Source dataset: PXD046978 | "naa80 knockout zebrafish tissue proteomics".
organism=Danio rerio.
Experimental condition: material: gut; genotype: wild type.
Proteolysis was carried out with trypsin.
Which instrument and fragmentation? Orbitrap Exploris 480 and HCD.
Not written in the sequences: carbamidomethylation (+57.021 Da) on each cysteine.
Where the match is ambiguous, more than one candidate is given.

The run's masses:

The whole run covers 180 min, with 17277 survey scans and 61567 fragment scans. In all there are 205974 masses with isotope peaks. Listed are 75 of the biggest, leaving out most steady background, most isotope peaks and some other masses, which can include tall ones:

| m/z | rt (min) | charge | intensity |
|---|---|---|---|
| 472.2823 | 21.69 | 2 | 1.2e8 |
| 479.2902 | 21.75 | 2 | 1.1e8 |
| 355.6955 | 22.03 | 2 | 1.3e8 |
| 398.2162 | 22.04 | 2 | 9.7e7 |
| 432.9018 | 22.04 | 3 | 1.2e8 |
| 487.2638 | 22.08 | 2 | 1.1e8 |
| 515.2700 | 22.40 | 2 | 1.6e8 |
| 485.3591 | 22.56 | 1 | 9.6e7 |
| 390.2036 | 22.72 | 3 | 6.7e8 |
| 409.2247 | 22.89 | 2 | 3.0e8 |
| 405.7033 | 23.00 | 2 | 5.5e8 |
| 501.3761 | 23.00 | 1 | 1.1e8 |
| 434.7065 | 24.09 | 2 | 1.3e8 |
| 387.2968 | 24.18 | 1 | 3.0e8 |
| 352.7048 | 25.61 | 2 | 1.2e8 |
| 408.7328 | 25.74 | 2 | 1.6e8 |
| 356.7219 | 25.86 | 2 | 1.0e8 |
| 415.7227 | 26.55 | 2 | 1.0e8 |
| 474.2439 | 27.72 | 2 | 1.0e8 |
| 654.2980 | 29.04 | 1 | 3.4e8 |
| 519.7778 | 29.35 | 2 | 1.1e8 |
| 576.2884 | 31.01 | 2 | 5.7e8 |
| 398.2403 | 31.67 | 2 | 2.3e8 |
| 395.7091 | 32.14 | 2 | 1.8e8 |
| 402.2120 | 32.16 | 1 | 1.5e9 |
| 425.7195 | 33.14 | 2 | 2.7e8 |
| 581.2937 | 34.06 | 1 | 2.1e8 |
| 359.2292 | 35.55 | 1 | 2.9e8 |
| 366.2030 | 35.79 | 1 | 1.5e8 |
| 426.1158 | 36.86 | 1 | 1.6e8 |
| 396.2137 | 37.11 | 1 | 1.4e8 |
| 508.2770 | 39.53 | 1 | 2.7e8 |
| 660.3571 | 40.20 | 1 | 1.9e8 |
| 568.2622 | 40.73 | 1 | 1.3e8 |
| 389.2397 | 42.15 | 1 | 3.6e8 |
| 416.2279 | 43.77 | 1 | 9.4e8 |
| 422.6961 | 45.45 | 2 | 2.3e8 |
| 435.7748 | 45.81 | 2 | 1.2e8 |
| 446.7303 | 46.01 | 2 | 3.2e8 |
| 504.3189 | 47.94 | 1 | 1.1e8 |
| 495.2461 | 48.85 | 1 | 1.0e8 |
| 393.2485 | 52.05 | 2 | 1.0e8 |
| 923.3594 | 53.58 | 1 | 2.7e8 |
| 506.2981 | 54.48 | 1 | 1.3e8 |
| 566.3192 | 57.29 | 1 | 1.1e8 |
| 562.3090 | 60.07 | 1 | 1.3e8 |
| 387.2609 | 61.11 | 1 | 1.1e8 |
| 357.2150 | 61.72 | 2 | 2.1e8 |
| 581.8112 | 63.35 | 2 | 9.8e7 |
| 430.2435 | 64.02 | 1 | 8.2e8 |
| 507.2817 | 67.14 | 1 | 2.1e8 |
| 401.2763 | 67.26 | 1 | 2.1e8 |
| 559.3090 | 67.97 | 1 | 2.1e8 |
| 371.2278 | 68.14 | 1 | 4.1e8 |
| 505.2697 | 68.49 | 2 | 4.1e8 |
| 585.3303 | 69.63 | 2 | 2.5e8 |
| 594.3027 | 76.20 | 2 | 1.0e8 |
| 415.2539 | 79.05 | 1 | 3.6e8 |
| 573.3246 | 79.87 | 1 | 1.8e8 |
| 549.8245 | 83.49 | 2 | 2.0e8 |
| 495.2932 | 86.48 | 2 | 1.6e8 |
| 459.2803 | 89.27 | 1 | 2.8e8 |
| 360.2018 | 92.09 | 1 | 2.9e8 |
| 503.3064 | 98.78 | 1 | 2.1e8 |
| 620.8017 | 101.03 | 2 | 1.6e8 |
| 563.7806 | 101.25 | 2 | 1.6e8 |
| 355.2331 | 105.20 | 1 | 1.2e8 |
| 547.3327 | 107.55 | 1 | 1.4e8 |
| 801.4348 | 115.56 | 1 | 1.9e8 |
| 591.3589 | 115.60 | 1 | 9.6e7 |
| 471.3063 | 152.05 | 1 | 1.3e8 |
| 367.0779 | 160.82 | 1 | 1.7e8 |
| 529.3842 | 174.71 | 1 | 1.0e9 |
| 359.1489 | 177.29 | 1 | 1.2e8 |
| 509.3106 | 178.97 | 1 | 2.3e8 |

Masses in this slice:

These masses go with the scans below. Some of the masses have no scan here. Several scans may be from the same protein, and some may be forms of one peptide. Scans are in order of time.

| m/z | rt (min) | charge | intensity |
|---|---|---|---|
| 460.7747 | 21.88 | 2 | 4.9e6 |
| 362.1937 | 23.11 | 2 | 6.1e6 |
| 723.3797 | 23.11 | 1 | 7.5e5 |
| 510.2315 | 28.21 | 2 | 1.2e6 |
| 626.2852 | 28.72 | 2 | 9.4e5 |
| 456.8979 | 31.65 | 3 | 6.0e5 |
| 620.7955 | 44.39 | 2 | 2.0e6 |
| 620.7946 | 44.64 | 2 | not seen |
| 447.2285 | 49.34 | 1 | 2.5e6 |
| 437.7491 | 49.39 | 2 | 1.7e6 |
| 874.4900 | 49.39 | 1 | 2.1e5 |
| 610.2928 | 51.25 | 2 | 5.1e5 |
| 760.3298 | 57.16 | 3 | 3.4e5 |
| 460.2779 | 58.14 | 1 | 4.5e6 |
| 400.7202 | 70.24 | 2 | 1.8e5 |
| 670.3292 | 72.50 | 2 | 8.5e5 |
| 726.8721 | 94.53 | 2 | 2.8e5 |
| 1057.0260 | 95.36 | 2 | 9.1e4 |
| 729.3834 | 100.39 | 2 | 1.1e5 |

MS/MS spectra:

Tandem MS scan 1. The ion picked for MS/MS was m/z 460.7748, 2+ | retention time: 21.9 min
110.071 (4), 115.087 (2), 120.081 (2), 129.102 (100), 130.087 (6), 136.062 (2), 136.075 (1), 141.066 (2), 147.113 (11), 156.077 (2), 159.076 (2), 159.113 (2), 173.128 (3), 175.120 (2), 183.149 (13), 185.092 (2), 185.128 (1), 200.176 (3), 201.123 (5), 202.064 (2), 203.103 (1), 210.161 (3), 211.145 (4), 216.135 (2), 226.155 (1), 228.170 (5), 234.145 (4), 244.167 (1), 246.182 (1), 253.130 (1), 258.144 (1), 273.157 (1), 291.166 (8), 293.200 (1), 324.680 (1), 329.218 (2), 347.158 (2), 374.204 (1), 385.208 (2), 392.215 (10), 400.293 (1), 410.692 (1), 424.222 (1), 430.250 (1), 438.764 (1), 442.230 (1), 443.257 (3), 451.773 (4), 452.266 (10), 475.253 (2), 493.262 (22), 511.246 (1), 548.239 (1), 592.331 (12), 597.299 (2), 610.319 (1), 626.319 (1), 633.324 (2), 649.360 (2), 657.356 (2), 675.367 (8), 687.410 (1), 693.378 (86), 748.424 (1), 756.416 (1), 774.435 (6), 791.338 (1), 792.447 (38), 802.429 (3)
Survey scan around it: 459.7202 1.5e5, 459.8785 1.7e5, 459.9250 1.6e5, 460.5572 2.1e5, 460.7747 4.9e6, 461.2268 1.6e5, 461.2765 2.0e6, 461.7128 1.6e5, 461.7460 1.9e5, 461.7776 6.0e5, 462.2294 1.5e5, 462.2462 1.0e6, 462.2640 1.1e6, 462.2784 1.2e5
Peak annotations: 147.11 is y1, 234.15 is y2, 291.17 is y3, 392.22 is y4, 592.33 is y6, 792.45 is y8, 329.22 is b3, 687.41 is b7, 774.44 is b8, 129.10 is y1-H2O, 130.09 is y1-NH3, 216.14 is y2-H2O, 273.16 is y3-H2O, 374.20 is y4-H2O, 451.77 is precursor-H2O²⁺, 452.27 is precursor-NH3²⁺
Peptide matches: {"KISSLTGSK": "99%"}

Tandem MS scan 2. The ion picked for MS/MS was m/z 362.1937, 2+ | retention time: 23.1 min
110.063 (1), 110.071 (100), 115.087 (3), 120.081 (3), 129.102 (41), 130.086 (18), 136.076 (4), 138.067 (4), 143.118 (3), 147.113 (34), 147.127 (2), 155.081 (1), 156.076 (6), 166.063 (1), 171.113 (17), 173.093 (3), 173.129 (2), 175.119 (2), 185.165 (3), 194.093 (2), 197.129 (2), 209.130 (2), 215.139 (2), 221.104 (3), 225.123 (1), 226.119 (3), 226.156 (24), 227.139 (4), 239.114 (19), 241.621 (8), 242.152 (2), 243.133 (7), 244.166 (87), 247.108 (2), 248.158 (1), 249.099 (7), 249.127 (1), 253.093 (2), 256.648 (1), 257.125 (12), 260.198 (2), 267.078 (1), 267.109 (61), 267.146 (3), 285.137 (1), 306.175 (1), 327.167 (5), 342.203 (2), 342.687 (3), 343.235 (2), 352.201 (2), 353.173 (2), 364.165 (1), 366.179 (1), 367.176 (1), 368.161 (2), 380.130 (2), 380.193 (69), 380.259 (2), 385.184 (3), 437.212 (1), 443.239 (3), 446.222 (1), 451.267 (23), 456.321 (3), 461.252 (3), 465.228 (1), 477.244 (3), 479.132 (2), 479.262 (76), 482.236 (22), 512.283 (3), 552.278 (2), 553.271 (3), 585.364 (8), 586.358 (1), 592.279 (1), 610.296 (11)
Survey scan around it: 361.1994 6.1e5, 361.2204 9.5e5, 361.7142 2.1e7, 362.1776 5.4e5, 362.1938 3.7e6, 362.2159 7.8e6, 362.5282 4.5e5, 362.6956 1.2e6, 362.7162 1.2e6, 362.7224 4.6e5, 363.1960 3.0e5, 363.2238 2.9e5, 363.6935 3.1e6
Peak annotations: 156.08 is y1, 257.13 is y2, 385.18 is y3, 482.24 is y4, 241.62 is y4²⁺, 553.27 is y5, 610.30 is y6, 171.11 is b2, 242.15 is b3, 138.07 is y1-H2O, 239.11 is y2-H2O, 367.18 is y3-H2O, 368.16 is y3-NH3, 592.28 is y6-H2O, 143.12 is a2, 226.12 is internal GAP, 327.17 is internal PQT, 110.07 is imm. H
Peptide matches: {"LGAPQTH": "99%"}

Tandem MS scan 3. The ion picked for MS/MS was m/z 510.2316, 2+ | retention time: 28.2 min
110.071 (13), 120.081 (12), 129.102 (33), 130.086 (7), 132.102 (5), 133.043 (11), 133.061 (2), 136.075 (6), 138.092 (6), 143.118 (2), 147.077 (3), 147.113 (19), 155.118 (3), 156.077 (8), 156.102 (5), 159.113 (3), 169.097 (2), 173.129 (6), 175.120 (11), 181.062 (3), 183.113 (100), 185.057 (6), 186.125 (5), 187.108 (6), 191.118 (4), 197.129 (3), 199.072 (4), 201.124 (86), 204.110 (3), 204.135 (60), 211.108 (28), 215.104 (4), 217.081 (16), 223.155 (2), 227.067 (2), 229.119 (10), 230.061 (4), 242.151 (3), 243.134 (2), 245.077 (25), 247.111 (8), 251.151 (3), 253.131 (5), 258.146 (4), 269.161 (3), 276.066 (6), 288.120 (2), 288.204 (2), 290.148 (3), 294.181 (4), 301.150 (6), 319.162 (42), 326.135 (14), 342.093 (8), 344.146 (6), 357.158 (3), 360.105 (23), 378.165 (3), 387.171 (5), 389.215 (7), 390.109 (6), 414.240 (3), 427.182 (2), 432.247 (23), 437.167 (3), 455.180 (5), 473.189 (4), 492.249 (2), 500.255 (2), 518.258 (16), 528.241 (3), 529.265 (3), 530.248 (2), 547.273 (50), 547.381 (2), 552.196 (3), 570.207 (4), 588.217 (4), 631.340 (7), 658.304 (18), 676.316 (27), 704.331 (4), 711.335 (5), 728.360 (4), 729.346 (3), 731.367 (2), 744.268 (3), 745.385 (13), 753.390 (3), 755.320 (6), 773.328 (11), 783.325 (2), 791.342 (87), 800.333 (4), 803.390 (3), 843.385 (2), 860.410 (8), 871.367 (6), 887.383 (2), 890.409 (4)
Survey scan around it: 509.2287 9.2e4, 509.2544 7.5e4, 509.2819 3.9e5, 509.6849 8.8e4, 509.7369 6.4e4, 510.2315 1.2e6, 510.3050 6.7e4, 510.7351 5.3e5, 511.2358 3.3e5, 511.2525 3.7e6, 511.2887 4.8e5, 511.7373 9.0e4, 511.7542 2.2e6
Peak annotations: 147.11 is y1, 204.14 is y2, 319.16 is y3, 432.25 is y4, 547.27 is y5, 676.32 is y6, 791.34 is y7, 890.41 is y8, 229.12 is b2, 344.15 is b3, 473.19 is b4, 588.22 is b5, 129.10 is y1-H2O, 130.09 is y1-NH3, 186.13 is y2-H2O, 187.11 is y2-NH3, 301.15 is y3-H2O, 414.24 is y4-H2O, 529.27 is y5-H2O, 530.25 is y5-NH3, 658.30 is y6-H2O, 773.33 is y7-H2O, 387.17 is y7-H2O²⁺, 211.11 is b2-H2O, 326.14 is b3-H2O, 455.18 is b4-H2O, 570.21 is b5-H2O, 201.12 is a2, 215.10 is internal VD, 217.08 is internal DE-CO, 227.07 is internal DE-H2O, 245.08 is internal DE, 342.09 is internal DED-H2O, 360.11 is internal DED
Peptide matches: {"EVDEDLDGK": "99%"}

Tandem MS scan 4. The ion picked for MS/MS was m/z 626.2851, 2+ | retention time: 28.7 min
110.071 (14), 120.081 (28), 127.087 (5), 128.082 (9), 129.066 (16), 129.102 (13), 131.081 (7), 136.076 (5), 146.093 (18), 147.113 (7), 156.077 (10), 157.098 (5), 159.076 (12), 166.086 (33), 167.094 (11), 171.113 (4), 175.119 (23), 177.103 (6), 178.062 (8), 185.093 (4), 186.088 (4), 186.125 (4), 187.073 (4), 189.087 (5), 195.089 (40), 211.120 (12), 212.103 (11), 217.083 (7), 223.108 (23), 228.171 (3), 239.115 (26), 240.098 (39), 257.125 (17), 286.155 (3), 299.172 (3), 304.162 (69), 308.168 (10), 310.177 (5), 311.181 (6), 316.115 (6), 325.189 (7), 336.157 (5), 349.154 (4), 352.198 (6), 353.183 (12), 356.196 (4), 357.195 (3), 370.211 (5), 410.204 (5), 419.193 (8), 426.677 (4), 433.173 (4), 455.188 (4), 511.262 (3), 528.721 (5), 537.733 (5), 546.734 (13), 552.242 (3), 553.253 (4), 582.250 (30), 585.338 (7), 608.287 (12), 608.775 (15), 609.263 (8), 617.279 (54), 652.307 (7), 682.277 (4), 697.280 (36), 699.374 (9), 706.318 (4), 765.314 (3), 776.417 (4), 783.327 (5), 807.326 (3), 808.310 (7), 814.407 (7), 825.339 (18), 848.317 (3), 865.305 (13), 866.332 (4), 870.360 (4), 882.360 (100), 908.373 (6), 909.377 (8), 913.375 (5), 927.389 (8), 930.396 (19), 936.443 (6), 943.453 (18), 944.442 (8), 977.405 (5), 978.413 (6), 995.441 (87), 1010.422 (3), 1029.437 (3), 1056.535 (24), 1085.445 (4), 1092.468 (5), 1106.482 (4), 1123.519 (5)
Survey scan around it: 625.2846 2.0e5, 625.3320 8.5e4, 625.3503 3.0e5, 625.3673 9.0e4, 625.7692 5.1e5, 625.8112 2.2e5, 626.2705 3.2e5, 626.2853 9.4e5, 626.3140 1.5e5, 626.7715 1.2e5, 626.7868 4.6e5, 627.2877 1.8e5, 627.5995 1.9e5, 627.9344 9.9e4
Peak annotations: 175.12 is y1, 304.16 is y2, 419.19 is y3, 582.25 is y4, 697.28 is y5, 825.34 is y6, 882.36 is y7, 995.44 is y8, 257.13 is b2, 370.21 is b3, 286.16 is y2-H2O, 807.33 is y6-H2O, 808.31 is y6-NH3, 433.17 is y7-NH3²⁺, 978.41 is y8-NH3, 1106.48 is y9-NH3, 553.25 is y9-H2O²⁺, 239.12 is b2-H2O, 240.10 is b2-NH3, 352.20 is b3-H2O, 353.18 is b3-NH3, 410.20 is b4-NH3, 652.31 is b6-H2O, 930.40 is b8-H2O, 617.28 is precursor-H2O²⁺, 171.11 is internal LG, 186.09 is internal GQ, 299.17 is internal QLG, 136.08 is imm. Y
Peptide matches: {"QQLGQDYDER": "99%"}

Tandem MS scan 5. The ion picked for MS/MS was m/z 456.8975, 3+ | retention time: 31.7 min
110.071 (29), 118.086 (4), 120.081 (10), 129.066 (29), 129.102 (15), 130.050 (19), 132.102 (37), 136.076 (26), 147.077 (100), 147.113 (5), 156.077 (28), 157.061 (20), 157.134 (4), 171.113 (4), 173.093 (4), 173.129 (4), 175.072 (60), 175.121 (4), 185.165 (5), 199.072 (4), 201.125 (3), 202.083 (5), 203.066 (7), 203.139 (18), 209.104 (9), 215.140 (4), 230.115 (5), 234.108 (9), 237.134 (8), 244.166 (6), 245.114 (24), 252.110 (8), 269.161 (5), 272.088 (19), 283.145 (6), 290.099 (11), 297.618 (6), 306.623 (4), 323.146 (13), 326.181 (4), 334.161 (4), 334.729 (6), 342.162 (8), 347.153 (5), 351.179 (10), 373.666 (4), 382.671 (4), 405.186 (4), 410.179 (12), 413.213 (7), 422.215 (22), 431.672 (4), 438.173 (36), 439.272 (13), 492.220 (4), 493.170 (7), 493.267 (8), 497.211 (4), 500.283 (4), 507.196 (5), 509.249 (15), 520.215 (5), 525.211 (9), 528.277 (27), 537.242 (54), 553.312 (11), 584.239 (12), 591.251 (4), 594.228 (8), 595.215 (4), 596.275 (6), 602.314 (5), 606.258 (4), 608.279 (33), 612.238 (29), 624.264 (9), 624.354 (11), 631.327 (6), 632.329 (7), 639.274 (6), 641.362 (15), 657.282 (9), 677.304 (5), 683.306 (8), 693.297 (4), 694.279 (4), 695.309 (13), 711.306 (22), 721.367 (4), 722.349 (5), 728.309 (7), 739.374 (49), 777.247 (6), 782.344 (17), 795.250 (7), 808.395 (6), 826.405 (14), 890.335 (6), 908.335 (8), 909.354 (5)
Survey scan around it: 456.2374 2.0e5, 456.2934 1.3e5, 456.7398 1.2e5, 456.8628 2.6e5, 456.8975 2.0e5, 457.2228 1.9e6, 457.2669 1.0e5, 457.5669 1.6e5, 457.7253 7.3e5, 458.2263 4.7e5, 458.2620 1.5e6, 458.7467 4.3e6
Peak annotations: 156.08 is y1, 269.16 is y2, 326.18 is y3, 413.21 is y4, 657.28 is y6, 528.28 is b6, 641.36 is b7, 639.27 is y6-H2O, 500.28 is a6, 110.07 is imm. H
Peptide matches: {"KAAAGELAEDSGLH": "90%"}

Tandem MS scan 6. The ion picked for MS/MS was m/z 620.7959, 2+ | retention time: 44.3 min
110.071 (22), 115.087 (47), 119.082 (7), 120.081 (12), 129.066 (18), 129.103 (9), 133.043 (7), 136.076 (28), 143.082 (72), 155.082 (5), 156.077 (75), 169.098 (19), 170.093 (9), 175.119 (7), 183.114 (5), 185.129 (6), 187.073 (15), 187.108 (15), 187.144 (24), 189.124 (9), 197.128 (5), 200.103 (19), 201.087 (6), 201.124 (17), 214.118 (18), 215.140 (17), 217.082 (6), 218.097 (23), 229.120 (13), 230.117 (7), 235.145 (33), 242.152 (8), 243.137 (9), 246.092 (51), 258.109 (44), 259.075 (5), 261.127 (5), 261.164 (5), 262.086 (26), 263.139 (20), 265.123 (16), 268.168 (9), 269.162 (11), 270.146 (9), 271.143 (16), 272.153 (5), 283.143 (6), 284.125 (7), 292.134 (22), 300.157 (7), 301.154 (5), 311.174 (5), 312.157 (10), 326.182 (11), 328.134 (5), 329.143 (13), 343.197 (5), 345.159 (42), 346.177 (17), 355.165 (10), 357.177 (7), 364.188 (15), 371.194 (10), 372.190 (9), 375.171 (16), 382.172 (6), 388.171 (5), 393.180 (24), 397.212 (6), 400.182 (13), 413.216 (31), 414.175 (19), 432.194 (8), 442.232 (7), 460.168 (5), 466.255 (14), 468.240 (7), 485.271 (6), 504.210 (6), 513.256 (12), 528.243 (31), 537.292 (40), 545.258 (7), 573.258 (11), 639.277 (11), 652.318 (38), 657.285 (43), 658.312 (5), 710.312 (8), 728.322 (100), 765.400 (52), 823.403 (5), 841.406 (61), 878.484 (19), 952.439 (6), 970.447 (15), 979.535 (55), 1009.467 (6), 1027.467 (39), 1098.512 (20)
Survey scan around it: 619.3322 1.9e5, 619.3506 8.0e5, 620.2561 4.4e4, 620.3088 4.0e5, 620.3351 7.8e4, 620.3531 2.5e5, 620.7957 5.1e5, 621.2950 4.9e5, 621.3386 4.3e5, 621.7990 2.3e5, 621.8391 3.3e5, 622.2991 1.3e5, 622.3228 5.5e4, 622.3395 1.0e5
Against scan 5, the neutral mass is about 128.09 Da lighter. Recurring here: that scan's y1, y2, y3, y4 and y6. Moved by the same mass: scan 5's b6 to 400.18 (b5 here).
Peak annotations: 156.08 is y1, 269.16 is y2, 326.18 is y3, 413.22 is y4, 528.24 is y5, 657.29 is y6, 329.14 is y6²⁺, 728.32 is y7, 841.41 is y8, 970.45 is y9, 1027.47 is y10, 1098.51 is y11, 143.08 is b2, 214.12 is b3, 271.14 is b4, 400.18 is b5, 639.28 is y6-H2O, 710.31 is y7-H2O, 823.40 is y8-H2O, 952.44 is y9-H2O, 1009.47 is y10-H2O, 382.17 is b5-H2O, 115.09 is a2, 372.19 is a5, 200.10 is internal AAG, 258.11 is internal AGE, 300.16 is internal GEL, 371.19 is internal AGEL, 110.07 is imm. H
Peptide matches: {"AAAGELAEDSGLH": "99%"}

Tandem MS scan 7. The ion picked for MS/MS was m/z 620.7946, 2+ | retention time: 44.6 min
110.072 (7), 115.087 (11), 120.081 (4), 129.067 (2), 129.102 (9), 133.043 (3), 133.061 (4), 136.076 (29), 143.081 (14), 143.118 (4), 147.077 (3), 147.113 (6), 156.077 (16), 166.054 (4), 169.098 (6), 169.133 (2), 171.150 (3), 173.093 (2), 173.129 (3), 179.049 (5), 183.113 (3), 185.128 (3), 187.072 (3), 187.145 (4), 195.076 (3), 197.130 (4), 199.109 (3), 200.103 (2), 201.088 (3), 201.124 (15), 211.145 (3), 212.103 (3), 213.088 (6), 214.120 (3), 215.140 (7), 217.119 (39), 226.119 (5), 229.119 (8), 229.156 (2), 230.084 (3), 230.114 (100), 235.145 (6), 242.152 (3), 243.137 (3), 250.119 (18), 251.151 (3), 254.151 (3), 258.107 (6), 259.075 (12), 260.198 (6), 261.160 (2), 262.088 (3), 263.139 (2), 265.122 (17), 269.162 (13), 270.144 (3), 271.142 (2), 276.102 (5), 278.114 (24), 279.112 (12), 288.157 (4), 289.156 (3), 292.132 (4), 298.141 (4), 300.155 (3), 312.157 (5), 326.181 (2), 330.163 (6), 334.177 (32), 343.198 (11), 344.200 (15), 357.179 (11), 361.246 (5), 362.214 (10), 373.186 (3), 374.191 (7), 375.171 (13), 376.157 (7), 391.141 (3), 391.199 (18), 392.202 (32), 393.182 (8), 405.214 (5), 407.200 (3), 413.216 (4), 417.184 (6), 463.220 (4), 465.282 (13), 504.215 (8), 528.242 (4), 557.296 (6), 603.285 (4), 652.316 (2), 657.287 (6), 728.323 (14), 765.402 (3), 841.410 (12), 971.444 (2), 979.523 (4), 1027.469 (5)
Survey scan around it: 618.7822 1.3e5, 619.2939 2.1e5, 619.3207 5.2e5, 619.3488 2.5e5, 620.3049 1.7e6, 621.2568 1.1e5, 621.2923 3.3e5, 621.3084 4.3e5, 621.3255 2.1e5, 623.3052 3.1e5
Same precursor as scan 6 and at about the same time. Shared peaks include scan 6's y2, y3, y4, y5, y6, y7, y8 and y10.
Peak annotations: 156.08 is y1, 269.16 is y2, 326.18 is y3, 413.22 is y4, 528.24 is y5, 657.29 is y6, 728.32 is y7, 841.41 is y8, 1027.47 is y10, 143.08 is b2, 214.12 is b3, 271.14 is b4, 251.15 is y2-H2O, 115.09 is a2, 110.07 is imm. H
Peptide matches: {"AAAGELAEDSGLH": "90%"}

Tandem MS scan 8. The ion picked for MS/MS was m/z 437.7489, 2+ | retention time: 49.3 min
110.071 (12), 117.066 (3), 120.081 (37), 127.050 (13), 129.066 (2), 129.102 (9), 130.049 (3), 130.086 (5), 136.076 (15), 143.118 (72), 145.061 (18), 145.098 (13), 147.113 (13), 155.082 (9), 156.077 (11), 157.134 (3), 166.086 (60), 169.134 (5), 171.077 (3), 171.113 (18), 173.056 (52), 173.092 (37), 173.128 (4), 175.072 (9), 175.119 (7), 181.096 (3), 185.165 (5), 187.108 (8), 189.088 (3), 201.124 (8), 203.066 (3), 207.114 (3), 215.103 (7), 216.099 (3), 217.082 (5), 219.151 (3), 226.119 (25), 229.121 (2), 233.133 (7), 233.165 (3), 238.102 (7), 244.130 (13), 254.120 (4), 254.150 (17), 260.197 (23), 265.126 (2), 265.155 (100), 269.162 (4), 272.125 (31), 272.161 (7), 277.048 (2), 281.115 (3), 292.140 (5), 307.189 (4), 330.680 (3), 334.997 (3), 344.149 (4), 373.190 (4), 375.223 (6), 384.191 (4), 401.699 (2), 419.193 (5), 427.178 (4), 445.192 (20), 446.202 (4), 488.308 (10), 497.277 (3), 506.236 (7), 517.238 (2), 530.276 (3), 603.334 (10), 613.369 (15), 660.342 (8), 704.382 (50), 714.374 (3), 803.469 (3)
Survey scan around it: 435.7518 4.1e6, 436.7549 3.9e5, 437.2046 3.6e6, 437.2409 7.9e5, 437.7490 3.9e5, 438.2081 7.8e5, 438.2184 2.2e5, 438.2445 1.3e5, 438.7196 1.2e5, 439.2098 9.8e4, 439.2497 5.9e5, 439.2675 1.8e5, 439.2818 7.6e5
Peak annotations: 147.11 is y1, 260.20 is y2, 375.22 is y3, 488.31 is y4, 603.33 is y5, 704.38 is y6, 171.11 is b2, 272.16 is b3, 129.10 is y1-H2O, 130.09 is y1-NH3, 254.15 is b3-H2O, 143.12 is a2, 445.19 is internal TDLD
Peptide matches: {"AVTDLDLK": "99%"}

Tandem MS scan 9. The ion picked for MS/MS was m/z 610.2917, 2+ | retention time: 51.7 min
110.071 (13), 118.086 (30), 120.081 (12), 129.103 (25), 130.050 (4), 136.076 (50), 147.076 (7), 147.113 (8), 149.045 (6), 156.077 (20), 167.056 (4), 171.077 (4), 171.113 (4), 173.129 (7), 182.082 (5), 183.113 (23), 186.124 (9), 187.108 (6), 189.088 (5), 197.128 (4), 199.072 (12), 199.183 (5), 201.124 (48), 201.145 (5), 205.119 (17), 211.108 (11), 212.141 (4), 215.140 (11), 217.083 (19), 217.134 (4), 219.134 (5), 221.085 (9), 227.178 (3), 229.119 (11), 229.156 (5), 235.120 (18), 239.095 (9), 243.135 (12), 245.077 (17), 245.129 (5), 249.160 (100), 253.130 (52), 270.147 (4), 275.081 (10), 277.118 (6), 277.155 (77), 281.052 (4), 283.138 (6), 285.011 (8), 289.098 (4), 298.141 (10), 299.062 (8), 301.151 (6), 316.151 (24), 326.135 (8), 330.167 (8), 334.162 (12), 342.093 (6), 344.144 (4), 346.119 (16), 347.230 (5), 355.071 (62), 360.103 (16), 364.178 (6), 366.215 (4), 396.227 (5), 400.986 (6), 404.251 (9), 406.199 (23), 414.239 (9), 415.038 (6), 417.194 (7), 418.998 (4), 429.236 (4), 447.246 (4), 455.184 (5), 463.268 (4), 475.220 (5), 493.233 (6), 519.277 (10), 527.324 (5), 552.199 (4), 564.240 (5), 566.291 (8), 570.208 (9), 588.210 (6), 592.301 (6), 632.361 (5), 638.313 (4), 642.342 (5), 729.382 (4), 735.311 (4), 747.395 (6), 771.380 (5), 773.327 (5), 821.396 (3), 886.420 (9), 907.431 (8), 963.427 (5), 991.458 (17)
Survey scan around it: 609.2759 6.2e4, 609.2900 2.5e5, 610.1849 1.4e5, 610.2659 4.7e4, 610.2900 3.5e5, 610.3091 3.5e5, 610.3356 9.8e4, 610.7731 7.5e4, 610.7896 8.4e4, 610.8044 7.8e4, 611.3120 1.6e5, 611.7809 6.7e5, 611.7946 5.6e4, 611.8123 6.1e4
Compared with scan 3, this peptide measures about 200.12 Da heavier. Recurring here: that scan's b2, b3 and b5. Shifted by that mass: scan 3's y1 to 347.23 (y3 here), y2 to 404.25 (y4 here), y3 to 519.28 (y5 here), y4 to 632.36 (y6 here), y5 to 747.40 (y7 here).
Peak annotations: 219.13 is y2, 347.23 is y3, 404.25 is y4, 519.28 is y5, 632.36 is y6, 747.40 is y7, 991.46 is y9, 229.12 is b2, 344.14 is b3, 588.21 is b5, 729.38 is y7-H2O, 211.11 is b2-H2O, 326.14 is b3-H2O, 455.18 is b4-H2O, 570.21 is b5-H2O, 201.12 is a2, 316.15 is a3
Peptide matches: {"EVDEDLDGKLS": "95%"}

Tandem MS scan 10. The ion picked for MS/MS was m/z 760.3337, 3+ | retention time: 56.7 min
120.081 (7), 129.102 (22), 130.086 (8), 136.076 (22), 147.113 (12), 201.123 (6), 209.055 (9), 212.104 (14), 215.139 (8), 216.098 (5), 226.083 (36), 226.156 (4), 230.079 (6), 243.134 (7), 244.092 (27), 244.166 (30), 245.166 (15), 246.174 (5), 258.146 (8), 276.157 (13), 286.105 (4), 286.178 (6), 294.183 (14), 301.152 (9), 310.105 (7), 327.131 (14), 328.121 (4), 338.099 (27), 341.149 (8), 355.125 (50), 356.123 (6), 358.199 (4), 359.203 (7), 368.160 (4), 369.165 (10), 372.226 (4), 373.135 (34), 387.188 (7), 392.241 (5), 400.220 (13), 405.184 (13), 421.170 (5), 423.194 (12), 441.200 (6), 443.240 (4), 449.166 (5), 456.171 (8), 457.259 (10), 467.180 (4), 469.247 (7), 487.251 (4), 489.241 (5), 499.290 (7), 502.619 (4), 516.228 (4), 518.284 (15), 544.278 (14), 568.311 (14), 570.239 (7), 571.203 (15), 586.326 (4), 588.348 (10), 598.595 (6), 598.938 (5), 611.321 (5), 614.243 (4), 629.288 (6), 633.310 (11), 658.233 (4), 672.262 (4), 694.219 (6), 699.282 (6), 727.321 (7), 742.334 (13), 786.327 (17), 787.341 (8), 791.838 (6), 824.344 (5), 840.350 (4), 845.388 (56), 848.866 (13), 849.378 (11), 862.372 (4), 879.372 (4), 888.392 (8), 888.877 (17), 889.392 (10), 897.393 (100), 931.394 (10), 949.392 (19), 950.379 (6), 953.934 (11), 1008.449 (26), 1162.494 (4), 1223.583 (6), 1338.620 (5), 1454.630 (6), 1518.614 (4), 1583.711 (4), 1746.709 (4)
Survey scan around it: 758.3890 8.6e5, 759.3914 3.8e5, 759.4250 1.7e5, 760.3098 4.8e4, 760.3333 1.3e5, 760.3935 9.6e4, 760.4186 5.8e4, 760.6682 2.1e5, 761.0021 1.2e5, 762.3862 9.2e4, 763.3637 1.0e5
Peak annotations: 147.11 is y1, 276.16 is y2, 518.28 is y4, 633.31 is y5, 845.39 is y7, 423.19 is y7²⁺, 1008.45 is y8, 1223.58 is y10, 1338.62 is y11, 727.32 is y12²⁺, 791.84 is y13²⁺, 848.87 is y14²⁺, 897.39 is y15²⁺, 953.93 is y16²⁺, 244.09 is b2, 373.14 is b3, 129.10 is y1-H2O, 130.09 is y1-NH3, 258.15 is y2-H2O, 387.19 is y3-H2O, 840.35 is y14-NH3²⁺, 888.39 is y15-H2O²⁺, 888.88 is y15-NH3²⁺, 226.08 is b2-H2O, 355.13 is b3-H2O, 216.10 is a2, 212.10 is internal PN, 215.14 is internal EL-CO, 243.13 is internal EL, 341.15 is internal PNE, 441.20 is internal PDDL, 456.17 is internal PNED, 570.24 is internal PDDLE, 571.20 is internal PNEDD, 658.23 is internal PNEDDS, 699.28 is internal PDDLEE, 136.08 is imm. Y
Peptide matches: {"ENELPNEDDSKYPDDLEEK": "99%"}

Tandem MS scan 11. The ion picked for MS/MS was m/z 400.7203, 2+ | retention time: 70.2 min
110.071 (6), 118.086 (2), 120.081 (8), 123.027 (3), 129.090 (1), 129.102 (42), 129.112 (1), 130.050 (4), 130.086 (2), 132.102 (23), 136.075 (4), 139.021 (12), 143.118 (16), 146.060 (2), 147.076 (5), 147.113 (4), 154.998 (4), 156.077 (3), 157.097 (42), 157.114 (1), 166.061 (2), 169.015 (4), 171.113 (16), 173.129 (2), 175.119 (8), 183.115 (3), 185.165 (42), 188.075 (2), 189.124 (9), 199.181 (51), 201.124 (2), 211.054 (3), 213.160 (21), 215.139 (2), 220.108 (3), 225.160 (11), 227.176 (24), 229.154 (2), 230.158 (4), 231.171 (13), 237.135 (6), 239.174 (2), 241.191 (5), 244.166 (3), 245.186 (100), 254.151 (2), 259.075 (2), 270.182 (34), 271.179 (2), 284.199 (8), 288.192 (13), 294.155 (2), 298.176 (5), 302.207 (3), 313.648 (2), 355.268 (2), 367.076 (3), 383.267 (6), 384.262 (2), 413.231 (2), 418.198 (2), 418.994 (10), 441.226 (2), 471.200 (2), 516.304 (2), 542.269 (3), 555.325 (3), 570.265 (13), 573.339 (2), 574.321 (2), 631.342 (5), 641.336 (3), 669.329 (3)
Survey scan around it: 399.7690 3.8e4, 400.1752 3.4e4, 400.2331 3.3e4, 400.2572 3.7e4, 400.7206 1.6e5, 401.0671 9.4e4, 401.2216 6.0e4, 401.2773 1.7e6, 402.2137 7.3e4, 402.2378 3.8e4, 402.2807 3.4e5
Peak annotations: 132.10 is y1, 231.17 is y2, 237.14 is b2, 294.16 is b3, 441.23 is b4, 570.27 is b5, 669.33 is b6, 213.16 is y2-H2O, 413.23 is a4, 542.27 is a5, 110.07 is imm. H, 120.08 is imm. F
Peptide matches: {"VHGFEVL": "65%"}

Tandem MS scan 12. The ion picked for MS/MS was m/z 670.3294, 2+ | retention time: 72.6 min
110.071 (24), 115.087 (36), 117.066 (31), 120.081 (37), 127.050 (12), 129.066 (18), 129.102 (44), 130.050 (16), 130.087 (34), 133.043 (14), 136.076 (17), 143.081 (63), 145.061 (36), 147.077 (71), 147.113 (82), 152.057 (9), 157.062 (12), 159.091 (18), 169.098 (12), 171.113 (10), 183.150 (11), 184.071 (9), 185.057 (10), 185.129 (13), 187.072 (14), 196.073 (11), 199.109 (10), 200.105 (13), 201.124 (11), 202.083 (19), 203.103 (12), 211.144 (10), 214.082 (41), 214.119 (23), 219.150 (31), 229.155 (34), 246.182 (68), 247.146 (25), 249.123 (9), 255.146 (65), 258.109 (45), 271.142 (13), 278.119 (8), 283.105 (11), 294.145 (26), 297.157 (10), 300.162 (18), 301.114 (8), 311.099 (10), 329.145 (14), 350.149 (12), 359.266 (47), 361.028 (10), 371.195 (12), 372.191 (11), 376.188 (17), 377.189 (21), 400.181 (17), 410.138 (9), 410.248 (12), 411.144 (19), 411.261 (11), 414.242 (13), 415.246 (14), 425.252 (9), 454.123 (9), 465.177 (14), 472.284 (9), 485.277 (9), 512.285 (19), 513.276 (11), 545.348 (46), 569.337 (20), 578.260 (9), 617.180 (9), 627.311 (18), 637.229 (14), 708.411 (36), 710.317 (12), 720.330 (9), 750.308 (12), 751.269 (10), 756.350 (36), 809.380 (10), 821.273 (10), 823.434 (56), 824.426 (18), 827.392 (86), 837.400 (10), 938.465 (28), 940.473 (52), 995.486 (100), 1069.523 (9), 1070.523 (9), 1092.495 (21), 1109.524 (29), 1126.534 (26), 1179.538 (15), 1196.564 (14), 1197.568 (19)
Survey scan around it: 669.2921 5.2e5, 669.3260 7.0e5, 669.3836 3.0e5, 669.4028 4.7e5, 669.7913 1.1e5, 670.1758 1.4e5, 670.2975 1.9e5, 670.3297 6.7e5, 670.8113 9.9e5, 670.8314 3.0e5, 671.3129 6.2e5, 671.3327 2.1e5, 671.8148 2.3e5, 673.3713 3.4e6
Compared with scan 6, the neutral mass is about 99.07 Da heavier. Recurring here: scan 6's b2, b3, b4 and b5. Moved by the same mass: scan 6's y1 to 255.15 (y2 here), y3 to 425.25 (y4 here), y4 to 512.29 (y5 here), y5 to 627.31 (y6 here), y6 to 756.35 (y7 here).
Peak annotations: 255.15 is y2, 425.25 is y4, 512.29 is y5, 627.31 is y6, 756.35 is y7, 827.39 is y8, 940.47 is y9, 1069.52 is y10, 1126.53 is y11, 1197.57 is y12, 143.08 is b2, 214.12 is b3, 271.14 is b4, 400.18 is b5, 513.28 is b6, 809.38 is y8-H2O, 115.09 is a2, 372.19 is a5, 200.11 is internal AAG, 258.11 is internal AGE, 329.15 is internal AAGE, 371.20 is internal AGEL, 110.07 is imm. H, 1070.52 is y10 M+1
Peptide matches: {"AAAGELAEDSGLHV": "99%"}

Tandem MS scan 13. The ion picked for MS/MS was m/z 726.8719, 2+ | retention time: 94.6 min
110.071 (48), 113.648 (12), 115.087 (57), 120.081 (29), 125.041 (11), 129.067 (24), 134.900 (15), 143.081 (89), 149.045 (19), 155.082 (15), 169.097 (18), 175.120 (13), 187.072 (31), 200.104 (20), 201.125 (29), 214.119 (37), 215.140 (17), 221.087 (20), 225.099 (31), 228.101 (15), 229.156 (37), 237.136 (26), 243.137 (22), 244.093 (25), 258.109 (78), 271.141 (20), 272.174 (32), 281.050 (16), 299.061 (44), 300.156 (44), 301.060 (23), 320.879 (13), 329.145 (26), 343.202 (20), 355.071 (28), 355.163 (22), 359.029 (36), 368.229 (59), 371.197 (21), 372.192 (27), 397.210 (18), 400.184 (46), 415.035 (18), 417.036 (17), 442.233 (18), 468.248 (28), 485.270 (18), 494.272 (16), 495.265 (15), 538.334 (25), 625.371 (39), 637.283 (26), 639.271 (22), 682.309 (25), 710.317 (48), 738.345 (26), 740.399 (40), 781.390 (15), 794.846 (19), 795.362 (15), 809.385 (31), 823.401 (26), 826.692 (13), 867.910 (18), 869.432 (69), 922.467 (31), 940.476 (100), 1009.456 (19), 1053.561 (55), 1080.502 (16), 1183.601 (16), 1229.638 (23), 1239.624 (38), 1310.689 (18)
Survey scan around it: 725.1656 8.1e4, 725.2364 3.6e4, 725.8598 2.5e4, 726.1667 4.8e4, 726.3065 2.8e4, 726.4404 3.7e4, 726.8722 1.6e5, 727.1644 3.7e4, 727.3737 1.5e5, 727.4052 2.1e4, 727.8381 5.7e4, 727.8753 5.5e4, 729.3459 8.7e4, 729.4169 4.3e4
Against scan 12, the neutral mass is about 113.09 Da heavier. The peaks in common include that scan's b2, b3, b4 and b5. Moved by the same mass: scan 12's y2 to 368.23 (y3 here), y4 to 538.33 (y5 here), y5 to 625.37 (y6 here), y6 to 740.40 (y7 here), y7 to 869.43 (y8 here).
Peak annotations: 368.23 is y3, 538.33 is y5, 625.37 is y6, 740.40 is y7, 869.43 is y8, 940.48 is y9, 1053.56 is y10, 1239.62 is y12, 143.08 is b2, 214.12 is b3, 271.14 is b4, 400.18 is b5, 922.47 is y9-H2O, 495.27 is b6-H2O, 115.09 is a2, 200.10 is internal AAG, 258.11 is internal AGE, 300.16 is internal GEL, 329.15 is internal AAGE, 110.07 is imm. H
Peptide matches: {"AAAGELAEDSGLHVL": "99%"}

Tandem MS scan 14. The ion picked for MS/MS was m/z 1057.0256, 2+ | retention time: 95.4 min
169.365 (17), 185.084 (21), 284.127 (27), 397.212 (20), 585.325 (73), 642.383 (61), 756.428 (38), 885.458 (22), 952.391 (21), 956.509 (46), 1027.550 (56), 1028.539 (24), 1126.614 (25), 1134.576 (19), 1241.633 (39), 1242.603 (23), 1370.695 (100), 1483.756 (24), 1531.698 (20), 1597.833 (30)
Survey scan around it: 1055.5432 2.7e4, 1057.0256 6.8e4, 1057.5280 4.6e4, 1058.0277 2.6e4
Peak annotations: 642.38 is y6, 756.43 is y7, 885.46 is y8, 956.51 is y9, 1027.55 is y10, 1126.61 is y11, 1241.63 is y12, 1370.70 is y13, 1483.76 is y14, 1597.83 is y15, 284.13 is internal PDA, 397.21 is internal PDAI
Peptide matches: {"SSQGGVNIEDVAAENPDAIVK": "99%"}

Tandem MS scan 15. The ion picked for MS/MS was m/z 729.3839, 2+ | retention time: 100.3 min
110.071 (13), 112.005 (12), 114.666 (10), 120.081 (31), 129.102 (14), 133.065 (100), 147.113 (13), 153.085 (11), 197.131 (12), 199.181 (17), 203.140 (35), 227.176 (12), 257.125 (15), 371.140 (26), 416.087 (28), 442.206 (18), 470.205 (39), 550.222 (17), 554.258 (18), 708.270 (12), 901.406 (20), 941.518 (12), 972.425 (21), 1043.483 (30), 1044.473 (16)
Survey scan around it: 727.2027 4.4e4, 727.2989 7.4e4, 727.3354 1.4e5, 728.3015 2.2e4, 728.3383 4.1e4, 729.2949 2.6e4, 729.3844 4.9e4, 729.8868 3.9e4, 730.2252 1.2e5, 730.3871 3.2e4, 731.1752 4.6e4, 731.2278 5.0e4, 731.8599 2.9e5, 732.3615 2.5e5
Peak annotations: nothing assigned
Peptide matches: unknown

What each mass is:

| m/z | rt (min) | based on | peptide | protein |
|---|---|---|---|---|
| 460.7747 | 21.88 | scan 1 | KISSLTGSK | phb2b |
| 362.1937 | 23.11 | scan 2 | LGAPQTH | efhd2 |
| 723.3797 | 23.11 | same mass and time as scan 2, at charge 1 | LGAPQTH | efhd2 |
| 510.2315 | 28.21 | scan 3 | EVDEDLDGK | efhd2 |
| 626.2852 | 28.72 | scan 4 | QQLGQDYDER | phb2b |
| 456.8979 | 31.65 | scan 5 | KAAAGELAEDSGLH | efhd2 |
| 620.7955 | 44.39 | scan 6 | AAAGELAEDSGLH | efhd2 |
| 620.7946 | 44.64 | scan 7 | AAAGELAEDSGLH | efhd2 |
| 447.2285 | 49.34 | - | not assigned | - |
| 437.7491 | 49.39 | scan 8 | AVTDLDLK | sucla2 |
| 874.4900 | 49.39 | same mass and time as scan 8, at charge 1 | AVTDLDLK | sucla2 |
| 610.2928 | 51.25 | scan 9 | EVDEDLDGKLS | efhd2 |
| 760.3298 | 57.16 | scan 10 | ENELPNEDDSKYPDDLEEK | cul9 |
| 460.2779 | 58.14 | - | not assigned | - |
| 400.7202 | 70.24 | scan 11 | VHGFEVL (uncertain) | cul9, if the peptide is right |
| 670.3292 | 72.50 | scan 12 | AAAGELAEDSGLHV | efhd2 |
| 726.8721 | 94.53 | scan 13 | AAAGELAEDSGLHVL | efhd2 |
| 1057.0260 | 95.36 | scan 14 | SSQGGVNIEDVAAENPDAIVK | sucla2 |
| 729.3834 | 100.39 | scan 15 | not assigned | - |

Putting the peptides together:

- Scans 1 and 4: 2 peptides of Prohibitin (phb2b, F1R9C6). These scans cover residues 97-105 and 130-139 of its 303 residues.
- Scans 2, 3, 5, 6, 7, 9, 12 and 13: 7 peptides of EF-hand domain family, member D2 (efhd2, Q1LVD7). These scans cover residues 117-123, 132-142 and 152-167 of its 233 residues.
- Scans 8 and 14: 2 peptides of Succinate--CoA ligase [ADP-forming] subunit beta, mitochondrial (sucla2, Q6PBI0). These scans cover residues 188-208 and 397-404 of its 466 residues.